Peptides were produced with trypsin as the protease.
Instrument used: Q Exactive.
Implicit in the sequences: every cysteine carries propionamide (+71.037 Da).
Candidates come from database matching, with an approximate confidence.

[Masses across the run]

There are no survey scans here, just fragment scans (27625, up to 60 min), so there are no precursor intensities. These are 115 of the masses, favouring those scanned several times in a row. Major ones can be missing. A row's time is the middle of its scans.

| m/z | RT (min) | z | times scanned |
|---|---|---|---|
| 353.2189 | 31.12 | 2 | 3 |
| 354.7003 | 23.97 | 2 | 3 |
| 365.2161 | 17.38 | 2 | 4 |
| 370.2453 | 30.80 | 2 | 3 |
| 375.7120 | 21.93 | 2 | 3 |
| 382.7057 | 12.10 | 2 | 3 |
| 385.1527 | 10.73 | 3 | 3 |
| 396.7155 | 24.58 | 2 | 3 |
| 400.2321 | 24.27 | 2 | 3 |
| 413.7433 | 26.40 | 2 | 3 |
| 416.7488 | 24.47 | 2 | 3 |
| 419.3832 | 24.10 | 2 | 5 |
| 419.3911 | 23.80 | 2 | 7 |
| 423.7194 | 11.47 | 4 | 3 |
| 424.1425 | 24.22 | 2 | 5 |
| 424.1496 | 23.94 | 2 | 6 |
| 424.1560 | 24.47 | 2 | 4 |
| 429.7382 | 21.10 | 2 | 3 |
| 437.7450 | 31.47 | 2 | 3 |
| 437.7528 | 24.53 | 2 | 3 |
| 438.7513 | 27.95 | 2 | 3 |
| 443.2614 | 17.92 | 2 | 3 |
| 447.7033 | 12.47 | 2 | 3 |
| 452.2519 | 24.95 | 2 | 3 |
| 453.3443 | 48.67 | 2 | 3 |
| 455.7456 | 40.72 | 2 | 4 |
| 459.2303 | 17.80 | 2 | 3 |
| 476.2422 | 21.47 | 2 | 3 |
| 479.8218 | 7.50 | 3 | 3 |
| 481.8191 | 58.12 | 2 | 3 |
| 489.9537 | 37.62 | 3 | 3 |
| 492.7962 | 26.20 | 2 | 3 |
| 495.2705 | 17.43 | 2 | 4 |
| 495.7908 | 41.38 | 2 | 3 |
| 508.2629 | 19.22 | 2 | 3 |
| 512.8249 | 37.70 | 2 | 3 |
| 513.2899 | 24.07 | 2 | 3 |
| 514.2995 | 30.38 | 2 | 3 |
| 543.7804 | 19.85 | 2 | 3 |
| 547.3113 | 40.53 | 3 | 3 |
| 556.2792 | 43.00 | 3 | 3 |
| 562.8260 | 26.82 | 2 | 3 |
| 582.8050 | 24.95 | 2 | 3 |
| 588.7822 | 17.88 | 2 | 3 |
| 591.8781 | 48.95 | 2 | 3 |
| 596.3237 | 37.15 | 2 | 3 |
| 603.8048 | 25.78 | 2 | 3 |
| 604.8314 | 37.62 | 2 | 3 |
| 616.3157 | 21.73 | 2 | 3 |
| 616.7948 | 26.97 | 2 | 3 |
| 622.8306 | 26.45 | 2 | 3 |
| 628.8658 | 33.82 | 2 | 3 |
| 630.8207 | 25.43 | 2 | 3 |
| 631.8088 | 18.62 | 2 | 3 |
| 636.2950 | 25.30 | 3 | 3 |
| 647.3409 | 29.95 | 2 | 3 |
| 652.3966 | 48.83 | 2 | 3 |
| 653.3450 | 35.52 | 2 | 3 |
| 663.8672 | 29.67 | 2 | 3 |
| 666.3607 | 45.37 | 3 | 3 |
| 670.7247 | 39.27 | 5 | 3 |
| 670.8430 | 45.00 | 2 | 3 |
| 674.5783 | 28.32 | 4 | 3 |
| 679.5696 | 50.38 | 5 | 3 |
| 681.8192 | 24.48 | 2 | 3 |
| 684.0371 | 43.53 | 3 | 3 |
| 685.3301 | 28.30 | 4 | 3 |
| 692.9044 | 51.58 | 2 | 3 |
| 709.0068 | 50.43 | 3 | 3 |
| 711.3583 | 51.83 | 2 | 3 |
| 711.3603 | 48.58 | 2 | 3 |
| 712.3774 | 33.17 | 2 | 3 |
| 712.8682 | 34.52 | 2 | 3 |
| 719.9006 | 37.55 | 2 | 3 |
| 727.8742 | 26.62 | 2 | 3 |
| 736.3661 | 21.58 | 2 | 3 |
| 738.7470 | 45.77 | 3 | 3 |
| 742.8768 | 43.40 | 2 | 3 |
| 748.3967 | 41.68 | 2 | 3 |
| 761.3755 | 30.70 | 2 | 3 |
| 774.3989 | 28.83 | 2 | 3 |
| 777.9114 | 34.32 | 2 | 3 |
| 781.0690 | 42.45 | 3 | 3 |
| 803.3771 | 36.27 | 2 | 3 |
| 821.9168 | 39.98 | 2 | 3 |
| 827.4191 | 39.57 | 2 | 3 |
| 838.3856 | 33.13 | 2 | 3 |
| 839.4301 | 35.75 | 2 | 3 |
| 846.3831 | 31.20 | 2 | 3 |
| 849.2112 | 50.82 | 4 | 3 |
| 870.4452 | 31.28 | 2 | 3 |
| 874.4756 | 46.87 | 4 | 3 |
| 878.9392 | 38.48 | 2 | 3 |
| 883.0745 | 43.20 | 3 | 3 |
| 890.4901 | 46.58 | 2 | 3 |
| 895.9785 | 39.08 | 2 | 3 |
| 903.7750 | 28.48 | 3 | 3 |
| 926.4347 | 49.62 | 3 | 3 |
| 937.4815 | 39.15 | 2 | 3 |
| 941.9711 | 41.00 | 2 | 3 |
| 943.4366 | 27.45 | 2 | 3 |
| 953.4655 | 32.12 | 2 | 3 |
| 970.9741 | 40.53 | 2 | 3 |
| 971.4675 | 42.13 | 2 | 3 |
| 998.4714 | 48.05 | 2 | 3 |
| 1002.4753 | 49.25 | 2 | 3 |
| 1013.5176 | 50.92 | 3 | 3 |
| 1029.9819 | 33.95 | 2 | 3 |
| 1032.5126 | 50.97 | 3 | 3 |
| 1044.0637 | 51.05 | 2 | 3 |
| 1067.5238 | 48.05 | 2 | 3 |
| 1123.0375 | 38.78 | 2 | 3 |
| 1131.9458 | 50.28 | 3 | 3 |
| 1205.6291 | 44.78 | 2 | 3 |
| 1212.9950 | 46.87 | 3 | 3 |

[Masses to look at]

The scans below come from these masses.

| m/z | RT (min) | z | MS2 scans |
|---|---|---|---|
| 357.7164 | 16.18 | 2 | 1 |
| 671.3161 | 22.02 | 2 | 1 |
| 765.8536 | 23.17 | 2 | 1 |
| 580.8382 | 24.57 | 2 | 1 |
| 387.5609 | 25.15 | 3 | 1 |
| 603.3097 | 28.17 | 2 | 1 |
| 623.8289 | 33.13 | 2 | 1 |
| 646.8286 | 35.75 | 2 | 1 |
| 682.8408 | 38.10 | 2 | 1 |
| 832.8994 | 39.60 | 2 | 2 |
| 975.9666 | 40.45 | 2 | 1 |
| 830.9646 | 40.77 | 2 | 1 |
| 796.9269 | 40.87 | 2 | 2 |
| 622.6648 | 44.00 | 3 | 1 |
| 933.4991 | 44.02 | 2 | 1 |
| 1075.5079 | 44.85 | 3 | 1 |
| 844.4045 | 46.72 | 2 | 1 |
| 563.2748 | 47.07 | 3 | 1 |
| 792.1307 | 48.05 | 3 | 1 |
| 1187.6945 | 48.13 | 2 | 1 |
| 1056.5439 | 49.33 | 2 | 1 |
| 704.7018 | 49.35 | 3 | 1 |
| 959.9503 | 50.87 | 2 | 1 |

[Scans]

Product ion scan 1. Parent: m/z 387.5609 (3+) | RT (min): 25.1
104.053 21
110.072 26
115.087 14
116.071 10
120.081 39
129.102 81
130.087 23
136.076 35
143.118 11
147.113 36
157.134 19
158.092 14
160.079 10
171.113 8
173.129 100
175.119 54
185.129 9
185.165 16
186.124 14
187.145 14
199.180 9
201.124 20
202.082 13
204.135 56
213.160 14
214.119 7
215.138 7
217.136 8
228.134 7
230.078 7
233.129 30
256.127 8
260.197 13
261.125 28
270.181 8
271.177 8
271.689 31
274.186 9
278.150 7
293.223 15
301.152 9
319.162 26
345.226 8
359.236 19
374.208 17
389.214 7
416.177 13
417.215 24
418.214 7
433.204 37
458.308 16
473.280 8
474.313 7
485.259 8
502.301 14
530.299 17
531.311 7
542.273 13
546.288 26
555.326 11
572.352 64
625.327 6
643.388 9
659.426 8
Likeliest peptide: IKPYLLNDGK
Chance of being right: 99%
Ions assigned: 129.102: y1-H2O | 130.087: y1-NH3 | 136.076: immonium Y | 147.113: y1 | 186.124: y2-H2O | 204.135: y2 | 301.152: y3-H2O | 319.162: y3 | 374.208: internal-PYL | 416.177: y4-NH3 | 433.204: y4 | 502.301: b4 | 546.288: y5

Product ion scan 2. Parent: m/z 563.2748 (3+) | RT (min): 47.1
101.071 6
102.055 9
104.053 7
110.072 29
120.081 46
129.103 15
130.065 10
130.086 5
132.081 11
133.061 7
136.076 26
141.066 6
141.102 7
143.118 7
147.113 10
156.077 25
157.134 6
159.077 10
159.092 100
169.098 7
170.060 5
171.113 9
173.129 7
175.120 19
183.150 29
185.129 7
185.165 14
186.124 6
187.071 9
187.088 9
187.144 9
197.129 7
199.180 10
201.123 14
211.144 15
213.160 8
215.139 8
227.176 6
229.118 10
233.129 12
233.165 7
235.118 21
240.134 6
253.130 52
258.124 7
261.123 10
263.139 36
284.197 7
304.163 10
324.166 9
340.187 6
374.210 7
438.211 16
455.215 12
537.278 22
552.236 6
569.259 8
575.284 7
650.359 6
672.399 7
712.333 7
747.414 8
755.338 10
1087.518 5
Likeliest peptide: GEWPLEDNPLVNAPH
Chance of being right: 99%
Ions assigned: 102.055: immonium E | 110.072: immonium H | 156.077: y1 | 159.077: a2 | 159.092: immonium W | 187.071: b2 | 235.118: y2-H2O | 253.130: y2 | 324.166: y3 | 340.187: internal-PLE | 374.210: y7(2+) | 438.211: y4 | 455.215: internal-PLED | 537.278: y5 | 569.259: internal-PLEDN | 650.359: y6 | 712.333: b6 | 747.414: y7 | 1087.518: y10-H2O

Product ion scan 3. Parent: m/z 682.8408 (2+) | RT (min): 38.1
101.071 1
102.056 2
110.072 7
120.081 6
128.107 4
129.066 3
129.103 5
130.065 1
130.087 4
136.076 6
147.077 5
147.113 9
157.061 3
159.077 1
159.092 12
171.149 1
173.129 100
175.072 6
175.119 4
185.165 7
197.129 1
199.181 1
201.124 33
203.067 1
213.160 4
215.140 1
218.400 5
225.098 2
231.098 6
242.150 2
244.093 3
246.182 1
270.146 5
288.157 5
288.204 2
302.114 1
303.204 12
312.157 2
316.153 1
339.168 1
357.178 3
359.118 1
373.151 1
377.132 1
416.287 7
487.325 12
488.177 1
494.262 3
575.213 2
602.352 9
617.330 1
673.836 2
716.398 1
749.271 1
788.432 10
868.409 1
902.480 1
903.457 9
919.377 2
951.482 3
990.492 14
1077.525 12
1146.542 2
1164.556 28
Likeliest peptide: SLSSSDWDALGVK
Chance of being right: 99%
Ions assigned: 129.103: y1-H2O | 130.087: y1-NH3 | 147.077: internal-SS-CO | 147.113: y1 | 157.061: internal-SS-H2O | 159.092: immonium W | 173.129: a2 | 175.072: internal-SS | 201.124: b2 | 203.067: internal-SD | 242.150: internal-ALG | 246.182: y2 | 270.146: b3-H2O | 288.157: b3 | 302.114: internal-DW | 303.204: y3 | 357.178: b4-H2O | 373.151: internal-WDA | 377.132: internal-SSSD | 416.287: y4 | 487.325: y5 | 488.177: internal-DWDA | 602.352: y6 | 673.836: parent-H2O(2+) | 788.432: y7 | 903.457: y8 | 990.492: y9 | 1077.525: y10 | 1146.542: y11-H2O | 1164.556: y11

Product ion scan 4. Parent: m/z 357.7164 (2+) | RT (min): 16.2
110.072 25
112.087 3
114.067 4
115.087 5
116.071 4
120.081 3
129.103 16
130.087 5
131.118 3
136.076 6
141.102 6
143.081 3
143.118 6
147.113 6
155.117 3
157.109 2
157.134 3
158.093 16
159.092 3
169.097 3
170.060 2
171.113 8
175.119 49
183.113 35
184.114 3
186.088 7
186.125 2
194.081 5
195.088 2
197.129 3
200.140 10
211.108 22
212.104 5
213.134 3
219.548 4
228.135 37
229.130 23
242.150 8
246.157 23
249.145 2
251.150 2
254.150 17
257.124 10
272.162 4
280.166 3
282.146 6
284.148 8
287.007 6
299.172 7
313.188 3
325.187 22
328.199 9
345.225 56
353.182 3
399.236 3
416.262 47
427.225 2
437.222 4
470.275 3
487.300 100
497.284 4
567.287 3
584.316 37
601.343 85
Likeliest peptide: LNAAVAR
Chance of being right: 99%
Ions assigned: 112.087: immonium R-NH3 | 115.087: internal-AA-CO | 143.081: internal-AA | 143.118: internal-AV-CO | 157.109: y1-H2O | 158.093: y1-NH3 | 171.113: internal-AV | 175.119: y1 | 186.088: internal-NA | 200.140: a2 | 211.108: b2-NH3 | 228.135: b2 | 229.130: y2-NH3 | 242.150: internal-AAV | 246.157: y2 | 257.124: internal-NAA | 282.146: b3-NH3 | 299.172: b3 | 313.188: internal-AAVA | 328.199: y3-NH3 | 345.225: y3 | 353.182: b4-NH3 | 399.236: y4-NH3 | 416.262: y4 | 470.275: y5-NH3 | 487.300: y5 | 584.316: y6-NH3 | 601.343: y6

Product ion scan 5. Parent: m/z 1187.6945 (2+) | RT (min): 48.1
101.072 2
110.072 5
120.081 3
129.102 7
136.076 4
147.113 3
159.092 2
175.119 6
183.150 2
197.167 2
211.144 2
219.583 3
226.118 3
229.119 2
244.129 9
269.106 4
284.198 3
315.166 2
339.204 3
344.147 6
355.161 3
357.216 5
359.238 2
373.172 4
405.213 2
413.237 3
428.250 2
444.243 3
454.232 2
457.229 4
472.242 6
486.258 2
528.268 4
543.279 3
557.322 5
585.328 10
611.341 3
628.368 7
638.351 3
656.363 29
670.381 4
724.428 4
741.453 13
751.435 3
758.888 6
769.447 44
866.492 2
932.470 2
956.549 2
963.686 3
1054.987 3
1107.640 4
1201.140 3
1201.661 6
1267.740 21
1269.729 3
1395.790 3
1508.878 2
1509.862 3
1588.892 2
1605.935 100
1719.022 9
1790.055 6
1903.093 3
Likeliest peptide: KDEVLAIPLQPTLQQEVILAR
Chance of being right: 99%
Ions assigned: 101.072: immonium Q | 175.119: y1 | 183.150: internal-IP-CO | 211.144: internal-IP | 226.118: b2-H2O | 229.119: internal-EV | 244.129: b2 | 284.198: internal-VLA | 339.204: internal-PLQ | 344.147: internal-DEV | 355.161: b3-H2O | 359.238: y3 | 373.172: b3 | 413.237: internal-EVLA | 444.243: a4 | 454.232: b4-H2O | 457.229: internal-DEVL | 472.242: b4 | 585.328: b5 | 628.368: a6 | 638.351: b6-H2O | 656.363: b6 | 741.453: a7 | 751.435: b7-H2O | 769.447: b7 | 866.492: b8 | 956.549: y8 | 1107.640: b10 | 1267.740: y11 | 1395.790: y12 | 1508.878: y13 | 1605.935: y14 | 1719.022: y15 | 1790.055: y16

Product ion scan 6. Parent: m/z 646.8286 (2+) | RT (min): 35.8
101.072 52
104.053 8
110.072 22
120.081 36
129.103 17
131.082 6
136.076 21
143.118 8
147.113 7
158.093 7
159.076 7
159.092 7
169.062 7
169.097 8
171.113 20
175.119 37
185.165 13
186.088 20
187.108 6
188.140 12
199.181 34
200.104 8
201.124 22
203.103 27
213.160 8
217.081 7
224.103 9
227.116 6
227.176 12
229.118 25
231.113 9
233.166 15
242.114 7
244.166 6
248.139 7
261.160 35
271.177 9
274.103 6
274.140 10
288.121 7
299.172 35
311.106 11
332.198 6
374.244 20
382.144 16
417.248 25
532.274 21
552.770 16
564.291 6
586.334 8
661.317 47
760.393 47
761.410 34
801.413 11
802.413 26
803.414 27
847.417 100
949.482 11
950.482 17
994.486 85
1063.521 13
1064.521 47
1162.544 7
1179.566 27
Likeliest peptide: LGQFSVEDIER
Chance of being right: 99%
Ions assigned: 101.072: immonium Q | 120.081: immonium F | 143.118: a2 | 158.093: y1-NH3 | 169.097: internal-SV-H2O | 171.113: b2 | 175.119: y1 | 186.088: internal-GQ | 187.108: internal-SV | 201.124: internal-VE-CO | 229.118: internal-VE | 271.177: a3 | 299.172: b3 | 417.248: y3 | 532.274: y4 | 552.770: y9-H2O(2+) | 661.317: y5 | 847.417: y7 | 994.486: y8 | 1162.544: y10-NH3 | 1179.566: y10

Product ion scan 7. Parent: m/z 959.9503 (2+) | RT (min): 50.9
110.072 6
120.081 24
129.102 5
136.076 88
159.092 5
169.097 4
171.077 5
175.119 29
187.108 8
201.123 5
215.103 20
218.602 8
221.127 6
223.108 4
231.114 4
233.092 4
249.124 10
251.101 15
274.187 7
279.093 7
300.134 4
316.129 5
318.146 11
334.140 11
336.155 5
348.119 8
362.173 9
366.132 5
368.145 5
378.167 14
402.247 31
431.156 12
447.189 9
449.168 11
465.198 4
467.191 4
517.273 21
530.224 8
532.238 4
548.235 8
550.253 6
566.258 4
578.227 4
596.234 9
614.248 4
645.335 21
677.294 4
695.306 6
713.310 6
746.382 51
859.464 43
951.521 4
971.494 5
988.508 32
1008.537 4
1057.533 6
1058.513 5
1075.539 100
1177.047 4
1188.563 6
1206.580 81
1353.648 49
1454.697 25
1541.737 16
Likeliest peptide: VDYSTFMSELTQDQVR
Chance of being right: 99%
Ions assigned: 120.081: immonium F | 136.076: immonium Y | 175.119: y1 | 187.108: a2 | 215.103: b2 | 221.127: internal-TF-CO | 223.108: internal-YS-CO | 231.114: internal-TF-H2O | 233.092: internal-YS-H2O | 249.124: internal-TF | 251.101: internal-YS | 274.187: y2 | 318.146: internal-STF-H2O | 336.155: internal-STF | 348.119: internal-DYS-H2O | 366.132: internal-DYS | 378.167: b3 | 402.247: y3 | 447.189: b4-H2O | 465.198: b4 | 517.273: y4 | 548.235: b5-H2O | 645.335: y5 | 695.306: b6-H2O | 713.310: b6 | 746.382: y6 | 859.464: y7 | 988.508: y8 | 1057.533: y9-H2O | 1058.513: y9-NH3 | 1075.539: y9 | 1188.563: y10-H2O | 1206.580: y10 | 1353.648: y11 | 1454.697: y12 | 1541.737: y13

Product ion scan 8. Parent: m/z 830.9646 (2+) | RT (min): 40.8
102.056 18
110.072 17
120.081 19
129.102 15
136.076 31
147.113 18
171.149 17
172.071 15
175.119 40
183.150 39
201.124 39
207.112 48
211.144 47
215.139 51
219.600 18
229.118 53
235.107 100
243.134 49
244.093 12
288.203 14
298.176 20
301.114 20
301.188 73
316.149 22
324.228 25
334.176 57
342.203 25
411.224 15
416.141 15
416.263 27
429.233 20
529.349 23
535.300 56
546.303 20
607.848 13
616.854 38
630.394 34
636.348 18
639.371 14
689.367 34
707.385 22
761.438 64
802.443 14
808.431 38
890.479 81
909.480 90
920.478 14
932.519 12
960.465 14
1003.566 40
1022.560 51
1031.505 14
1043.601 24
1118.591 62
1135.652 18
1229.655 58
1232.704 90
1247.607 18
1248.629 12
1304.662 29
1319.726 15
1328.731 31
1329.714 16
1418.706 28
Likeliest peptide: LDLSPLLTTATPHPGK
Chance of being right: 90%
Ions assigned: 110.072: immonium H | 129.102: y1-H2O | 147.113: y1 | 201.124: a2 | 229.118: b2 | 298.176: internal-LSP | 301.188: y3 | 316.149: internal-DLS | 324.228: internal-PLL | 342.203: b3 | 411.224: b4-H2O | 429.233: b4 | 535.300: y5 | 607.848: y12-H2O(2+) | 616.854: y12(2+) | 636.348: y6 | 639.371: b6 | 707.385: y7 | 808.431: y8 | 909.480: y9 | 1022.560: y10 | 1135.652: y11 | 1232.704: y12 | 1319.726: y13
Likely interfering peptide: LENGEDLEMTIQLR (2+), giving 175.119: y1 | 243.134: b2 | 288.203: y2 | 416.263: y3 | 529.349: y4 | 630.394: y5 | 761.438: y6 | 890.479: y7 | 1003.566: y8 | 1118.591: y9 | 1304.662: y11

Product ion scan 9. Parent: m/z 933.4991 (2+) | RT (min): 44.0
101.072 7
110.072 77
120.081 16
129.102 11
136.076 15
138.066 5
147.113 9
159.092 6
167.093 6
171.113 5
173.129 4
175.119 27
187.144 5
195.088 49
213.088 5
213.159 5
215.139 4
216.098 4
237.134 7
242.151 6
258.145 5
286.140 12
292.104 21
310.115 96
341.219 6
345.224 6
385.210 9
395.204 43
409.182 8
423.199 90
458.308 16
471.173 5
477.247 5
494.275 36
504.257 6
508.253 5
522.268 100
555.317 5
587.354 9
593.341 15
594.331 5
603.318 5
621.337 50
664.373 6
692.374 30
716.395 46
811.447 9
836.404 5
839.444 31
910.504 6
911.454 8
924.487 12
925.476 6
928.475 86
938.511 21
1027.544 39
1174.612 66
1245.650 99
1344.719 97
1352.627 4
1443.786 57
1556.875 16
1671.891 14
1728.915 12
Likeliest peptide: HGDIVVAFVPDEEIGLR
Chance of being right: 90%
Ions assigned: 110.072: immonium H | 120.081: immonium F | 167.093: a2 | 171.113: internal-VA | 175.119: y1 | 195.088: b2 | 213.088: internal-PD | 213.159: internal-IV | 286.140: internal-GDI | 292.104: b3-H2O | 310.115: b3 | 345.224: y3 | 385.210: internal-GDIV | 395.204: a4 | 423.199: b4 | 458.308: y4 | 471.173: internal-PDEE | 494.275: a5 | 504.257: b5-H2O | 522.268: b5 | 587.354: y5 | 593.341: a6 | 621.337: b6 | 692.374: b7 | 716.395: y6 | 811.447: a8 | 839.444: b8 | 911.454: y8-NH3 | 924.487: parent-H2O(2+) | 928.475: y8 | 938.511: b9 | 1027.544: y9 | 1174.612: y10 | 1245.650: y11 | 1344.719: y12 | 1443.786: y13 | 1556.875: y14 | 1671.891: y15 | 1728.915: y16

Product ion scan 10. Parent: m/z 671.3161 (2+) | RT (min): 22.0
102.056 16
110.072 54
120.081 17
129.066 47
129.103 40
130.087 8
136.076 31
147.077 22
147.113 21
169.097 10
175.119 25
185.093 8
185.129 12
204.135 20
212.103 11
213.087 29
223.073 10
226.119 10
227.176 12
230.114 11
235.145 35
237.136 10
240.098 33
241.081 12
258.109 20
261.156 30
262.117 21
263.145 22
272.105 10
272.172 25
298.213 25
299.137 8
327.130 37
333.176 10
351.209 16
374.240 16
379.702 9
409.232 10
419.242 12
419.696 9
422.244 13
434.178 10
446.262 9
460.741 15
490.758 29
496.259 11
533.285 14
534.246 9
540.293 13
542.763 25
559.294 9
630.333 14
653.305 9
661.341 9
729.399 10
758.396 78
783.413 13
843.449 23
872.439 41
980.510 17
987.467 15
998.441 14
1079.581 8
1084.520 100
Likeliest peptide: EQPDNPQNFPR
Chance of being right: 99%
Ions assigned: 102.056: a1 | 120.081: immonium F | 175.119: y1 | 230.114: a2 | 240.098: b2-H2O | 241.081: b2-NH3 | 258.109: b2 | 272.172: y2 | 327.130: internal-PDN | 379.702: y6(2+) | 419.242: y3 | 533.285: y4 | 534.246: y9-NH3(2+) | 542.763: y9(2+) | 661.341: y5 | 758.396: y6 | 872.439: y7 | 987.467: y8 | 1084.520: y9

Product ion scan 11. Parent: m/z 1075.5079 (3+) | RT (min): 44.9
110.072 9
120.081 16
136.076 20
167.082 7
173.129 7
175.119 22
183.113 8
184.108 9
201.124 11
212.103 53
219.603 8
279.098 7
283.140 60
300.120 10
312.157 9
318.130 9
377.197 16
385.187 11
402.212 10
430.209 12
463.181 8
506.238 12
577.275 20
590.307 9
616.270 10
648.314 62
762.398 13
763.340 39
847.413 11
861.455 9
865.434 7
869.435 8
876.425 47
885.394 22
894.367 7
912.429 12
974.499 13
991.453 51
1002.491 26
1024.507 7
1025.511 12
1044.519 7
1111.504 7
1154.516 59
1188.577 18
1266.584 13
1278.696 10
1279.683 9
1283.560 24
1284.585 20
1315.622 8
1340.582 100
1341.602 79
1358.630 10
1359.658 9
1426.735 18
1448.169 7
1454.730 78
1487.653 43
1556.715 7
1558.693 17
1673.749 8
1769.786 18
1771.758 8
Likeliest peptide: ISETYVTAHPNAGLPNAFGEYDLDAAEMAR at M+1
Chance of being right: 98%
Ions assigned: 110.072: immonium H | 120.081: immonium F | 136.076: immonium Y | 173.129: a2 | 175.119: y1 | 183.113: b2-H2O | 184.108: internal-PN-CO | 201.124: b2 | 212.103: internal-PN | 279.098: internal-YD | 283.140: internal-PNA | 300.120: internal-SET-H2O | 312.157: b3-H2O | 318.130: internal-SET | 377.197: y3 | 430.209: internal-PNAF | 506.238: y4 | 577.275: y5 | 616.270: internal-PNAFGE | 648.314: y6 | 763.340: y7 | 847.413: b8-H2O | 865.434: b8 | 876.425: y8 | 885.394: y16(2+) | 974.499: a9 | 991.453: y9 | 1002.491: b9 | 1154.516: y10 | 1283.560: y11 | 1315.622: y25(2+) | 1340.582: y12 | 1426.735: a14 | 1454.730: b14 | 1487.653: y13 | 1558.693: y14 | 1769.786: y16

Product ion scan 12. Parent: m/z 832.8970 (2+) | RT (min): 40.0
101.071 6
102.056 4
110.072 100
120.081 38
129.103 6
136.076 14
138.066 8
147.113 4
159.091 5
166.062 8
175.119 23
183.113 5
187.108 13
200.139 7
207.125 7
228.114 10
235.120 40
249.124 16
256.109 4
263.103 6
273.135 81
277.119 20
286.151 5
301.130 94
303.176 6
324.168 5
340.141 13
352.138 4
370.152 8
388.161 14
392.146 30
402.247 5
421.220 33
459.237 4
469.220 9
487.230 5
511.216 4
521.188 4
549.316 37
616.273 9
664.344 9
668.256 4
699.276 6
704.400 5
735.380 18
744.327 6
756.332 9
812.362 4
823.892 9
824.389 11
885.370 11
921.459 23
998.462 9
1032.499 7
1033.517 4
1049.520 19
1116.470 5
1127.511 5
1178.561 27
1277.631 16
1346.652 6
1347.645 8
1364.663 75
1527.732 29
Likeliest peptide: HYSVEQWADFVQR
Chance of being right: 99%
Ions assigned: 101.071: immonium Q | 102.056: immonium E | 110.072: immonium H | 120.081: immonium F | 136.076: immonium Y | 159.091: immonium W | 175.119: y1 | 187.108: internal-SV | 263.103: internal-DF | 273.135: a2 | 286.151: y2-NH3 | 301.130: b2 | 303.176: y2 | 370.152: b3-H2O | 388.161: b3 | 402.247: y3 | 459.237: a4 | 469.220: b4-H2O | 487.230: b4 | 549.316: y4 | 616.273: b5 | 664.344: y5 | 735.380: y6 | 744.327: b6 | 823.892: parent-H2O(2+) | 824.389: parent-NH3(2+) | 921.459: y7 | 1032.499: y8-NH3 | 1049.520: y8 | 1116.470: b9 | 1178.561: y9 | 1277.631: y10 | 1346.652: y11-H2O | 1347.645: y11-NH3 | 1364.663: y11 | 1527.732: y12

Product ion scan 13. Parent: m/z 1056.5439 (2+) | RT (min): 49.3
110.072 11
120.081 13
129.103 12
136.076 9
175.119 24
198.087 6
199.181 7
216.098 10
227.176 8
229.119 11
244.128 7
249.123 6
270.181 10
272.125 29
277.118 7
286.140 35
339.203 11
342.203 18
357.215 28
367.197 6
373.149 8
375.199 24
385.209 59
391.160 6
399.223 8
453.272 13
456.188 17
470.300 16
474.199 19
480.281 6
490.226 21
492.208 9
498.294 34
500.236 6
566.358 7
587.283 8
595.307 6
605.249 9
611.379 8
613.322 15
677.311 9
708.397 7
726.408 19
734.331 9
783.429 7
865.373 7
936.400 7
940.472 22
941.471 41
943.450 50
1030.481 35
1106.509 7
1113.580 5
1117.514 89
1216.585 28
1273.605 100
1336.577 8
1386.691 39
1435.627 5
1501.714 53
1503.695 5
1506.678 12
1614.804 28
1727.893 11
Likeliest peptide: IDGVLLDLGVSSPQLDDAER
Chance of being right: 99%
Ions assigned: 175.119: y1 | 199.181: internal-LL-CO | 227.176: internal-LL | 229.119: b2 | 244.128: internal-GVS | 270.181: internal-GVL | 272.125: internal-DGV | 286.140: b3 | 339.203: internal-PQL | 342.203: internal-LLD | 357.215: a4 | 367.197: b4-H2O | 375.199: y3 | 385.209: b4 | 399.223: internal-LDLG | 470.300: a5 | 480.281: b5-H2O | 490.226: y4 | 498.294: b5 | 605.249: y5 | 611.379: b6 | 708.397: b7-H2O | 726.408: b7 | 943.450: y8 | 1030.481: y9 | 1117.514: y10 | 1216.585: y11 | 1273.605: y12 | 1386.691: y13 | 1501.714: y14 | 1614.804: y15 | 1727.893: y16

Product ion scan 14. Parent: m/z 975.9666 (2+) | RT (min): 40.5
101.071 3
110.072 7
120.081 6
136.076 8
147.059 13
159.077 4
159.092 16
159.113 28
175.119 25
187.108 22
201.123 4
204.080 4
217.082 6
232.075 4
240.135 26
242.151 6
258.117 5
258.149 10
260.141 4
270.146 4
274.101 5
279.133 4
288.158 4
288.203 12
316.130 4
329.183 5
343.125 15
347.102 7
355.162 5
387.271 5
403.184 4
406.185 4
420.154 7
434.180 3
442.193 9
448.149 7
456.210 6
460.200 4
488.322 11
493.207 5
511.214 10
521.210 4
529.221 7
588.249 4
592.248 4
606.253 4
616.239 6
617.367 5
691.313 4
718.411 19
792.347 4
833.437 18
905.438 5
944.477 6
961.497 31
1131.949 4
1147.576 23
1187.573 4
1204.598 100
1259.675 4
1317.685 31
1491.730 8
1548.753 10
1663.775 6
Likeliest peptide: SVTDGCIGWQDTETVLR
Chance of being right: 99%
Ions assigned: 101.071: immonium Q | 159.092: immonium W | 159.113: a2 | 175.119: y1 | 187.108: b2 | 201.123: internal-VT | 204.080: internal-GC-CO | 217.082: internal-TD | 232.075: internal-GC | 270.146: b3-H2O | 288.158: b3 | 288.203: y2 | 347.102: internal-DGC | 387.271: y3 | 403.184: b4 | 442.193: b5-H2O | 448.149: internal-TDGC | 460.200: b5 | 488.322: y4 | 616.239: b6-H2O | 617.367: y5 | 718.411: y6 | 833.437: y7 | 944.477: y8-NH3 | 961.497: y8 | 1147.576: y9 | 1187.573: y10-NH3 | 1204.598: y10 | 1317.685: y11 | 1491.730: y12 | 1548.753: y13 | 1663.775: y14

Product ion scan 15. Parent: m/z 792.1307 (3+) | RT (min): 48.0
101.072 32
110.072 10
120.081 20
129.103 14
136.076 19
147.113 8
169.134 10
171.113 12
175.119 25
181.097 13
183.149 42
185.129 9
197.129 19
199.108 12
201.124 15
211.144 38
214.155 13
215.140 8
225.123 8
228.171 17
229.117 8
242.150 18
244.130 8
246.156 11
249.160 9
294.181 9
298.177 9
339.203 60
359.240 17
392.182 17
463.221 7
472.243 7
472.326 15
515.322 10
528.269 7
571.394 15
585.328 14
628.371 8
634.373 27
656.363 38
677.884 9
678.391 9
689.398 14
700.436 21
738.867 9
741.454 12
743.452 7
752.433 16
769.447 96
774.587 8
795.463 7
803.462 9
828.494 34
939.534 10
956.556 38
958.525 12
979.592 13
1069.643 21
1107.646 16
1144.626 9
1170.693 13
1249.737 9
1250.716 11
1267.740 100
Same neutral mass as scan 5, in a different charge state and at about the same time. Shared peaks include scan 5's b5, b6, b7, b10, y1, y3, y8 and y11.
Likeliest peptide: KDEVLAIPLQPTLQQEVILAR
Chance of being right: 99%
Ions assigned: 101.072: immonium Q | 171.113: internal-PT-CO | 175.119: y1 | 181.097: internal-PT-H2O | 183.149: internal-IP-CO | 185.129: internal-LA | 197.129: internal-TL-H2O | 199.108: internal-PT | 201.124: internal-EV-CO | 211.144: internal-IP | 214.155: internal-LQ-CO | 215.140: internal-TL | 229.117: internal-EV | 242.150: internal-LQ | 244.130: b2 | 246.156: y2 | 339.203: internal-PLQ | 359.240: y3 | 472.243: b4 | 472.326: y4 | 571.394: y5 | 585.328: b5 | 628.371: a6 | 634.373: y11(2+) | 656.363: b6 | 689.398: y12-H2O(2+) | 700.436: y6 | 741.454: a7 | 769.447: b7 | 828.494: y7 | 939.534: y8-NH3 | 956.556: y8 | 979.592: b9 | 1069.643: y9 | 1107.646: b10 | 1170.693: y10 | 1249.737: y11-H2O | 1250.716: y11-NH3 | 1267.740: y11

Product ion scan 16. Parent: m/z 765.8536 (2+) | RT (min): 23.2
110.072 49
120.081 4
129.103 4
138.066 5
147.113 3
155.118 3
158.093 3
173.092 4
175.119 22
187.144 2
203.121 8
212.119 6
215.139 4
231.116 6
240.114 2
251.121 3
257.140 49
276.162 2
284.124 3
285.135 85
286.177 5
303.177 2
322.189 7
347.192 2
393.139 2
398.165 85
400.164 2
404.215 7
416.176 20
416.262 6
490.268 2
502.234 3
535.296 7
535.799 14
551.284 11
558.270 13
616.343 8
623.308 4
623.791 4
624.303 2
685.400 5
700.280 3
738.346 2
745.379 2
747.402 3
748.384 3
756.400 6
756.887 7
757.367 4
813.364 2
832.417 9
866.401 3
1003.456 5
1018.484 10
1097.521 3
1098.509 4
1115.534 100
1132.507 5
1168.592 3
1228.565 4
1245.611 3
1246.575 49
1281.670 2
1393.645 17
Likeliest peptide: HFMPGESEAEIQR
Chance of being right: 99%
Ions assigned: 110.072: immonium H | 120.081: immonium F | 158.093: y1-NH3 | 175.119: y1 | 257.140: a2 | 284.124: internal-PGE | 285.135: b2 | 303.177: y2 | 398.165: b3-H2O | 416.176: b3 | 416.262: y3 | 558.270: y10(2+) | 616.343: y5 | 623.791: y11(2+) | 745.379: y6 | 832.417: y7 | 1018.484: y9 | 1097.521: y10-H2O | 1098.509: y10-NH3 | 1115.534: y10 | 1228.565: y11-H2O | 1246.575: y11 | 1393.645: y12
Likely interfering peptide: TAIIEHQDTFAER (2+), giving 173.092: b2 | 286.177: b3 | 738.346: y6 | 866.401: y7 | 1003.456: y8 | 1132.507: y9

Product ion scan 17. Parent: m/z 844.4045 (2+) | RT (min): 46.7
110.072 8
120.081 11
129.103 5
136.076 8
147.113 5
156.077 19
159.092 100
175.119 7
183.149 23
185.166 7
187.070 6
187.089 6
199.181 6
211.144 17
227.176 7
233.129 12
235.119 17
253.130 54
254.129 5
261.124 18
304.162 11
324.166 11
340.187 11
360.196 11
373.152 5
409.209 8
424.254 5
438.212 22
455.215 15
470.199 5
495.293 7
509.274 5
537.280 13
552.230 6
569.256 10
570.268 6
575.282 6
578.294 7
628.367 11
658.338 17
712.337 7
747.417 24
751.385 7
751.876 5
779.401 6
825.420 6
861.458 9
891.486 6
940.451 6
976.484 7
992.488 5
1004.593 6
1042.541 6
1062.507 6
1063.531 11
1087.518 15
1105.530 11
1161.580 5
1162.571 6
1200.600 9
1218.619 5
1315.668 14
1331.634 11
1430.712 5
The same neutral mass as scan 2, at another charge and at about the same time. Shared peaks include that scan's b2, b6, y1, y2, y3, y4, y5 and y7.
Likeliest peptide: GEWPLEDNPLVNAPH
Chance of being right: 99%
Ions assigned: 110.072: immonium H | 156.077: y1 | 159.092: immonium W | 183.149: internal-PL-CO | 187.070: b2 | 211.144: internal-PL | 235.119: y2-H2O | 253.130: y2 | 324.166: y3 | 340.187: internal-PLE | 373.152: b3 | 424.254: internal-NPLV | 438.212: y4 | 455.215: internal-PLED | 470.199: b4 | 495.293: internal-PLVNA | 537.280: y5 | 569.256: internal-PLEDN | 658.338: y12(2+) | 712.337: b6 | 747.417: y7 | 751.385: y13(2+) | 861.458: y8 | 976.484: y9 | 1087.518: y10-H2O | 1105.530: y10 | 1200.600: y11-H2O | 1218.619: y11 | 1315.668: y12

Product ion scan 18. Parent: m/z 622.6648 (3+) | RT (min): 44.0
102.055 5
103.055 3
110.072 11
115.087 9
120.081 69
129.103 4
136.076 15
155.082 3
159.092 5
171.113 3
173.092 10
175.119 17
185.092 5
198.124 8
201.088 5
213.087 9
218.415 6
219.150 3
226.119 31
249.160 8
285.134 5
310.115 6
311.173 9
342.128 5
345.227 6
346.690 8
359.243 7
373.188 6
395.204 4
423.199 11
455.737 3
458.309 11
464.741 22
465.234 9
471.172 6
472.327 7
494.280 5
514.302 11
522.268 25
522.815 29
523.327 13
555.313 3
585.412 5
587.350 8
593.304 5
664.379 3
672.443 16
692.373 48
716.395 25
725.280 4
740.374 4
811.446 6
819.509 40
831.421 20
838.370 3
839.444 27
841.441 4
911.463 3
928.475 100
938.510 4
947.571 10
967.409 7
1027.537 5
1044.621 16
Same neutral mass as scan 9, in a different charge state and at about the same time. Recurring here: that scan's b9, y1, y3, y4, y5, y6, y8 and y9.
Likeliest peptide: HGDIVVAFVPDEEIGLR
Chance of being right: 99%
Ions assigned: 102.055: immonium E | 110.072: immonium H | 120.081: immonium F | 171.113: internal-VA | 175.119: y1 | 185.092: internal-PD-CO | 213.087: internal-PD | 310.115: b3 | 311.173: b6(2+) | 342.128: internal-PDE | 345.227: y3 | 346.690: b7(2+) | 395.204: a4 | 423.199: b4 | 455.737: y8-H2O(2+) | 458.309: y4 | 464.741: y8(2+) | 471.172: internal-PDEE | 522.268: b5 | 587.350: y5 | 664.379: a7 | 692.373: b7 | 716.395: y6 | 811.446: a8 | 831.421: y7 | 839.444: b8 | 928.475: y8 | 938.510: b9 | 1027.537: y9
Likely interfering peptide: AEPQFSIIALR (2+), giving 201.088: b2 | 359.243: y3 | 472.327: y4 | 585.412: y5 | 672.443: y6 | 819.509: y7 | 947.571: y8 | 1044.621: y9

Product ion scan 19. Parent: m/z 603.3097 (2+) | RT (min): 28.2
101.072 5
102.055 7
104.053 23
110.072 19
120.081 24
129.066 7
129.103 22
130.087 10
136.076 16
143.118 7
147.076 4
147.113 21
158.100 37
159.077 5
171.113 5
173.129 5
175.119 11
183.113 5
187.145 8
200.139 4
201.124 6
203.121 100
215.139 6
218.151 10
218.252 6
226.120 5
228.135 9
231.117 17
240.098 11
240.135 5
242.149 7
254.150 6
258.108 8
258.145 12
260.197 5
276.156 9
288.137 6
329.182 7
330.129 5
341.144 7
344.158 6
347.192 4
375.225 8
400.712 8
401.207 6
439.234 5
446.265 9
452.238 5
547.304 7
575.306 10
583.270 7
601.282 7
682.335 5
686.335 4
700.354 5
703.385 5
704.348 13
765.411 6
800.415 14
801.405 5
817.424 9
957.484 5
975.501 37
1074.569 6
Likeliest peptide: MVGTIEEAVEK
Chance of being right: 99%
Ions assigned: 102.055: immonium E | 104.053: immonium M | 129.103: y1-H2O | 130.087: y1-NH3 | 143.118: internal-AV-CO | 147.113: y1 | 159.077: internal-GT | 171.113: internal-AV | 187.145: internal-TI-CO | 203.121: a2 | 215.139: internal-TI | 231.117: b2 | 258.145: y2-H2O | 276.156: y2 | 288.137: b3 | 330.129: internal-EEA | 375.225: y3 | 446.265: y4 | 575.306: y5 | 686.335: y6-H2O | 704.348: y6 | 817.424: y7 | 957.484: y9-H2O | 975.501: y9 | 1074.569: y10

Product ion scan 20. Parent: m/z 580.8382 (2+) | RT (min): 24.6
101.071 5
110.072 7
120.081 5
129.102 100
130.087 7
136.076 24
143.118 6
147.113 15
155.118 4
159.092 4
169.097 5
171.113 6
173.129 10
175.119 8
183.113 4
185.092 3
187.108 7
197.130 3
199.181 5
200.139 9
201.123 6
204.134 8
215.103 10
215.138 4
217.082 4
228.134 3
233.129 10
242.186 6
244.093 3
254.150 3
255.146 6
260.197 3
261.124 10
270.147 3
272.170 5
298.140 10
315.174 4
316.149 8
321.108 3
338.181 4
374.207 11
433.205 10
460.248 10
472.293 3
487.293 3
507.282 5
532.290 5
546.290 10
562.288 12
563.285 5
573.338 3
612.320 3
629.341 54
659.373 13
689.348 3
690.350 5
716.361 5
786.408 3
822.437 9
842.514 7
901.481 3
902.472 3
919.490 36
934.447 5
Same neutral mass as scan 1, in a different charge state. Shared peaks include that scan's y1, y2, y4 and y5.
Likeliest peptide: IKPYLLNDGK
Chance of being right: 99%
Ions assigned: 129.102: y1-H2O | 130.087: y1-NH3 | 136.076: immonium Y | 147.113: y1 | 187.108: y2-NH3 | 204.134: y2 | 242.186: b2 | 374.207: internal-PYL | 433.205: y4 | 460.248: y8(2+) | 487.293: internal-PYLL | 546.290: y5 | 659.373: y6 | 716.361: internal-PYLLND | 822.437: y7 | 842.514: b7 | 901.481: y8-H2O | 919.490: y8

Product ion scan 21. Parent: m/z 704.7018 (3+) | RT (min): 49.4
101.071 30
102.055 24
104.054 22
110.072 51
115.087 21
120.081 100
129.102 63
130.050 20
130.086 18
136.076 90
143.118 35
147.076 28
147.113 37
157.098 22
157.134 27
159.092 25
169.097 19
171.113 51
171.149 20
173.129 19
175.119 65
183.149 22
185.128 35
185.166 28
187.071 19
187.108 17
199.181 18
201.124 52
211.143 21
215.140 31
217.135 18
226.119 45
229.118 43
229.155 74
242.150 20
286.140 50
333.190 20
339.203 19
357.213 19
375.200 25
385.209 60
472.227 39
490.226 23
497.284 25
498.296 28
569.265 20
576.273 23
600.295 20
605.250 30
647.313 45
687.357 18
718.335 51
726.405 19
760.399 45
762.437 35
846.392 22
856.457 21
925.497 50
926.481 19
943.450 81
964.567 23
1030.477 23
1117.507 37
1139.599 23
The same neutral mass as scan 13, at another charge and at about the same time. Shared peaks include scan 13's b7, y1, y3, y4, y5, y8, y9 and y10.
Likeliest peptide: IDGVLLDLGVSSPQLDDAER
Chance of being right: 99%
Ions assigned: 101.071: immonium Q | 102.055: immonium E | 175.119: y1 | 201.124: a2 | 229.118: b2 | 286.140: b3 | 339.203: internal-PQL | 357.213: a4 | 375.200: y3 | 385.209: b4 | 472.227: y8(2+) | 490.226: y4 | 498.296: b5 | 605.250: y5 | 718.335: y6 | 726.405: b7 | 846.392: y7 | 943.450: y8 | 1030.477: y9 | 1117.507: y10

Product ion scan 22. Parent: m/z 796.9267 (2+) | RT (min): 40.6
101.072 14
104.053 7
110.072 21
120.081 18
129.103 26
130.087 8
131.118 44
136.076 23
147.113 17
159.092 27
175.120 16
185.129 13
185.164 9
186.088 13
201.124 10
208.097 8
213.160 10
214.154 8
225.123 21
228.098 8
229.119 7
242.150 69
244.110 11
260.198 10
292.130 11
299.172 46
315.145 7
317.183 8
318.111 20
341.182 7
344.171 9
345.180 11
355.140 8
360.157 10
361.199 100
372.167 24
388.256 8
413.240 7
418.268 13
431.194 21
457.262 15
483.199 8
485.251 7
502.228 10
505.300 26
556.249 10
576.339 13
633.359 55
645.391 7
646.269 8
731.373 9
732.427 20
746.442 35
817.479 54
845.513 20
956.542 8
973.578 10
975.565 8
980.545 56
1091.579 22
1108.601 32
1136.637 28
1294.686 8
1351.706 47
Likeliest peptide: IQGWQYALGASGTIK
Chance of being right: 99%
Ions assigned: 101.072: immonium Q | 129.103: y1-H2O | 130.087: y1-NH3 | 136.076: immonium Y | 147.113: y1 | 159.092: immonium W | 185.129: internal-AL | 186.088: internal-QG | 214.154: a2 | 225.123: b2-NH3 | 242.150: b2 | 244.110: internal-GW | 260.198: y2 | 292.130: internal-QY | 299.172: b3 | 315.145: internal-WQ | 317.183: y7(2+) | 372.167: internal-QGW | 418.268: y4 | 485.251: b4 | 505.300: y5 | 576.339: y6 | 633.359: y7 | 731.373: y14-H2O(2+) | 746.442: y8 | 817.479: y9 | 980.545: y10 | 1091.579: y11-NH3 | 1108.601: y11 | 1294.686: y12 | 1351.706: y13
Likely interfering peptide: ISTGVYQLSGSLGLAK (2+), giving 201.124: b2 | 388.256: y4 | 645.391: y7 | 732.427: y8 | 845.513: y9 | 973.578: y10 | 1136.637: y11

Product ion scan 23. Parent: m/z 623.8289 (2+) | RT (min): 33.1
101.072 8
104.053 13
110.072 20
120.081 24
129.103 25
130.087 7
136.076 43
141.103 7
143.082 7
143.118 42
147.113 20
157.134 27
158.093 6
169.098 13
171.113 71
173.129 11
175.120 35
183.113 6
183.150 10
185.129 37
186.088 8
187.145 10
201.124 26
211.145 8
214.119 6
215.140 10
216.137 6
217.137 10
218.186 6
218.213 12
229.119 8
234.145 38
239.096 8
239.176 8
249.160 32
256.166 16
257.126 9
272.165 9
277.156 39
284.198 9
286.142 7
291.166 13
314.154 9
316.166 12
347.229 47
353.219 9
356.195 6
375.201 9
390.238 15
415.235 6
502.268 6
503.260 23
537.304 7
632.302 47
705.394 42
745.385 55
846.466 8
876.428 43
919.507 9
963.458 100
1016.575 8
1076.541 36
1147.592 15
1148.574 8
Likeliest peptide: VALSMIEQAER
Chance of being right: 99%
Ions assigned: 101.072: immonium Q | 104.053: immonium M | 143.118: a2 | 158.093: y1-NH3 | 171.113: b2 | 173.129: internal-LS-CO | 175.120: y1 | 183.113: internal-LS-H2O | 201.124: internal-LS | 284.198: b3 | 353.219: b4-H2O | 375.201: y3 | 502.268: b5 | 503.260: y4 | 632.302: y5 | 745.385: y6 | 876.428: y7 | 963.458: y8 | 1076.541: y9 | 1147.592: y10
Likely interfering peptide: IAAANVPAFVSGK (2+), giving 147.113: y1 | 185.129: b2 | 256.166: b3 | 291.166: y3 | 390.238: y4 | 537.304: y5 | 705.394: y7

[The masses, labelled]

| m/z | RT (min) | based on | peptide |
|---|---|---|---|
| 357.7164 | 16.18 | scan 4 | LNAAVAR |
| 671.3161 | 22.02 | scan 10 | EQPDNPQNFPR |
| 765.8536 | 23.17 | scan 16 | HFMPGESEAEIQR |
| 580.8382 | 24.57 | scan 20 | IKPYLLNDGK |
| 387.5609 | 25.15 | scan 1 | IKPYLLNDGK |
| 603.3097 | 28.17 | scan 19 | MVGTIEEAVEK |
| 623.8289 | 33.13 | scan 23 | VALSMIEQAER |
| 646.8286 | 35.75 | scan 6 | LGQFSVEDIER |
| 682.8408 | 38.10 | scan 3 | SLSSSDWDALGVK |
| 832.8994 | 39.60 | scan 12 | HYSVEQWADFVQR |
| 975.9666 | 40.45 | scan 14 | SVTDGCIGWQDTETVLR |
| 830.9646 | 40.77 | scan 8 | LDLSPLLTTATPHPGK |
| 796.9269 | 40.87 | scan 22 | IQGWQYALGASGTIK |
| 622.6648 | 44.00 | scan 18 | HGDIVVAFVPDEEIGLR |
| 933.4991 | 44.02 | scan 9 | HGDIVVAFVPDEEIGLR |
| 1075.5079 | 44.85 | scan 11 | ISETYVTAHPNAGLPNAFGEYDLDAAEMAR at M+1 |
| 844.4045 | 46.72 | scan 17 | GEWPLEDNPLVNAPH |
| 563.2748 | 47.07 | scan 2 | GEWPLEDNPLVNAPH |
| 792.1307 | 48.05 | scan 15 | KDEVLAIPLQPTLQQEVILAR |
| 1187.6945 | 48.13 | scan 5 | KDEVLAIPLQPTLQQEVILAR |
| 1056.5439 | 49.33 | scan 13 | IDGVLLDLGVSSPQLDDAER |
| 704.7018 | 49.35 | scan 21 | IDGVLLDLGVSSPQLDDAER |
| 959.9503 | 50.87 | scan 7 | VDYSTFMSELTQDQVR |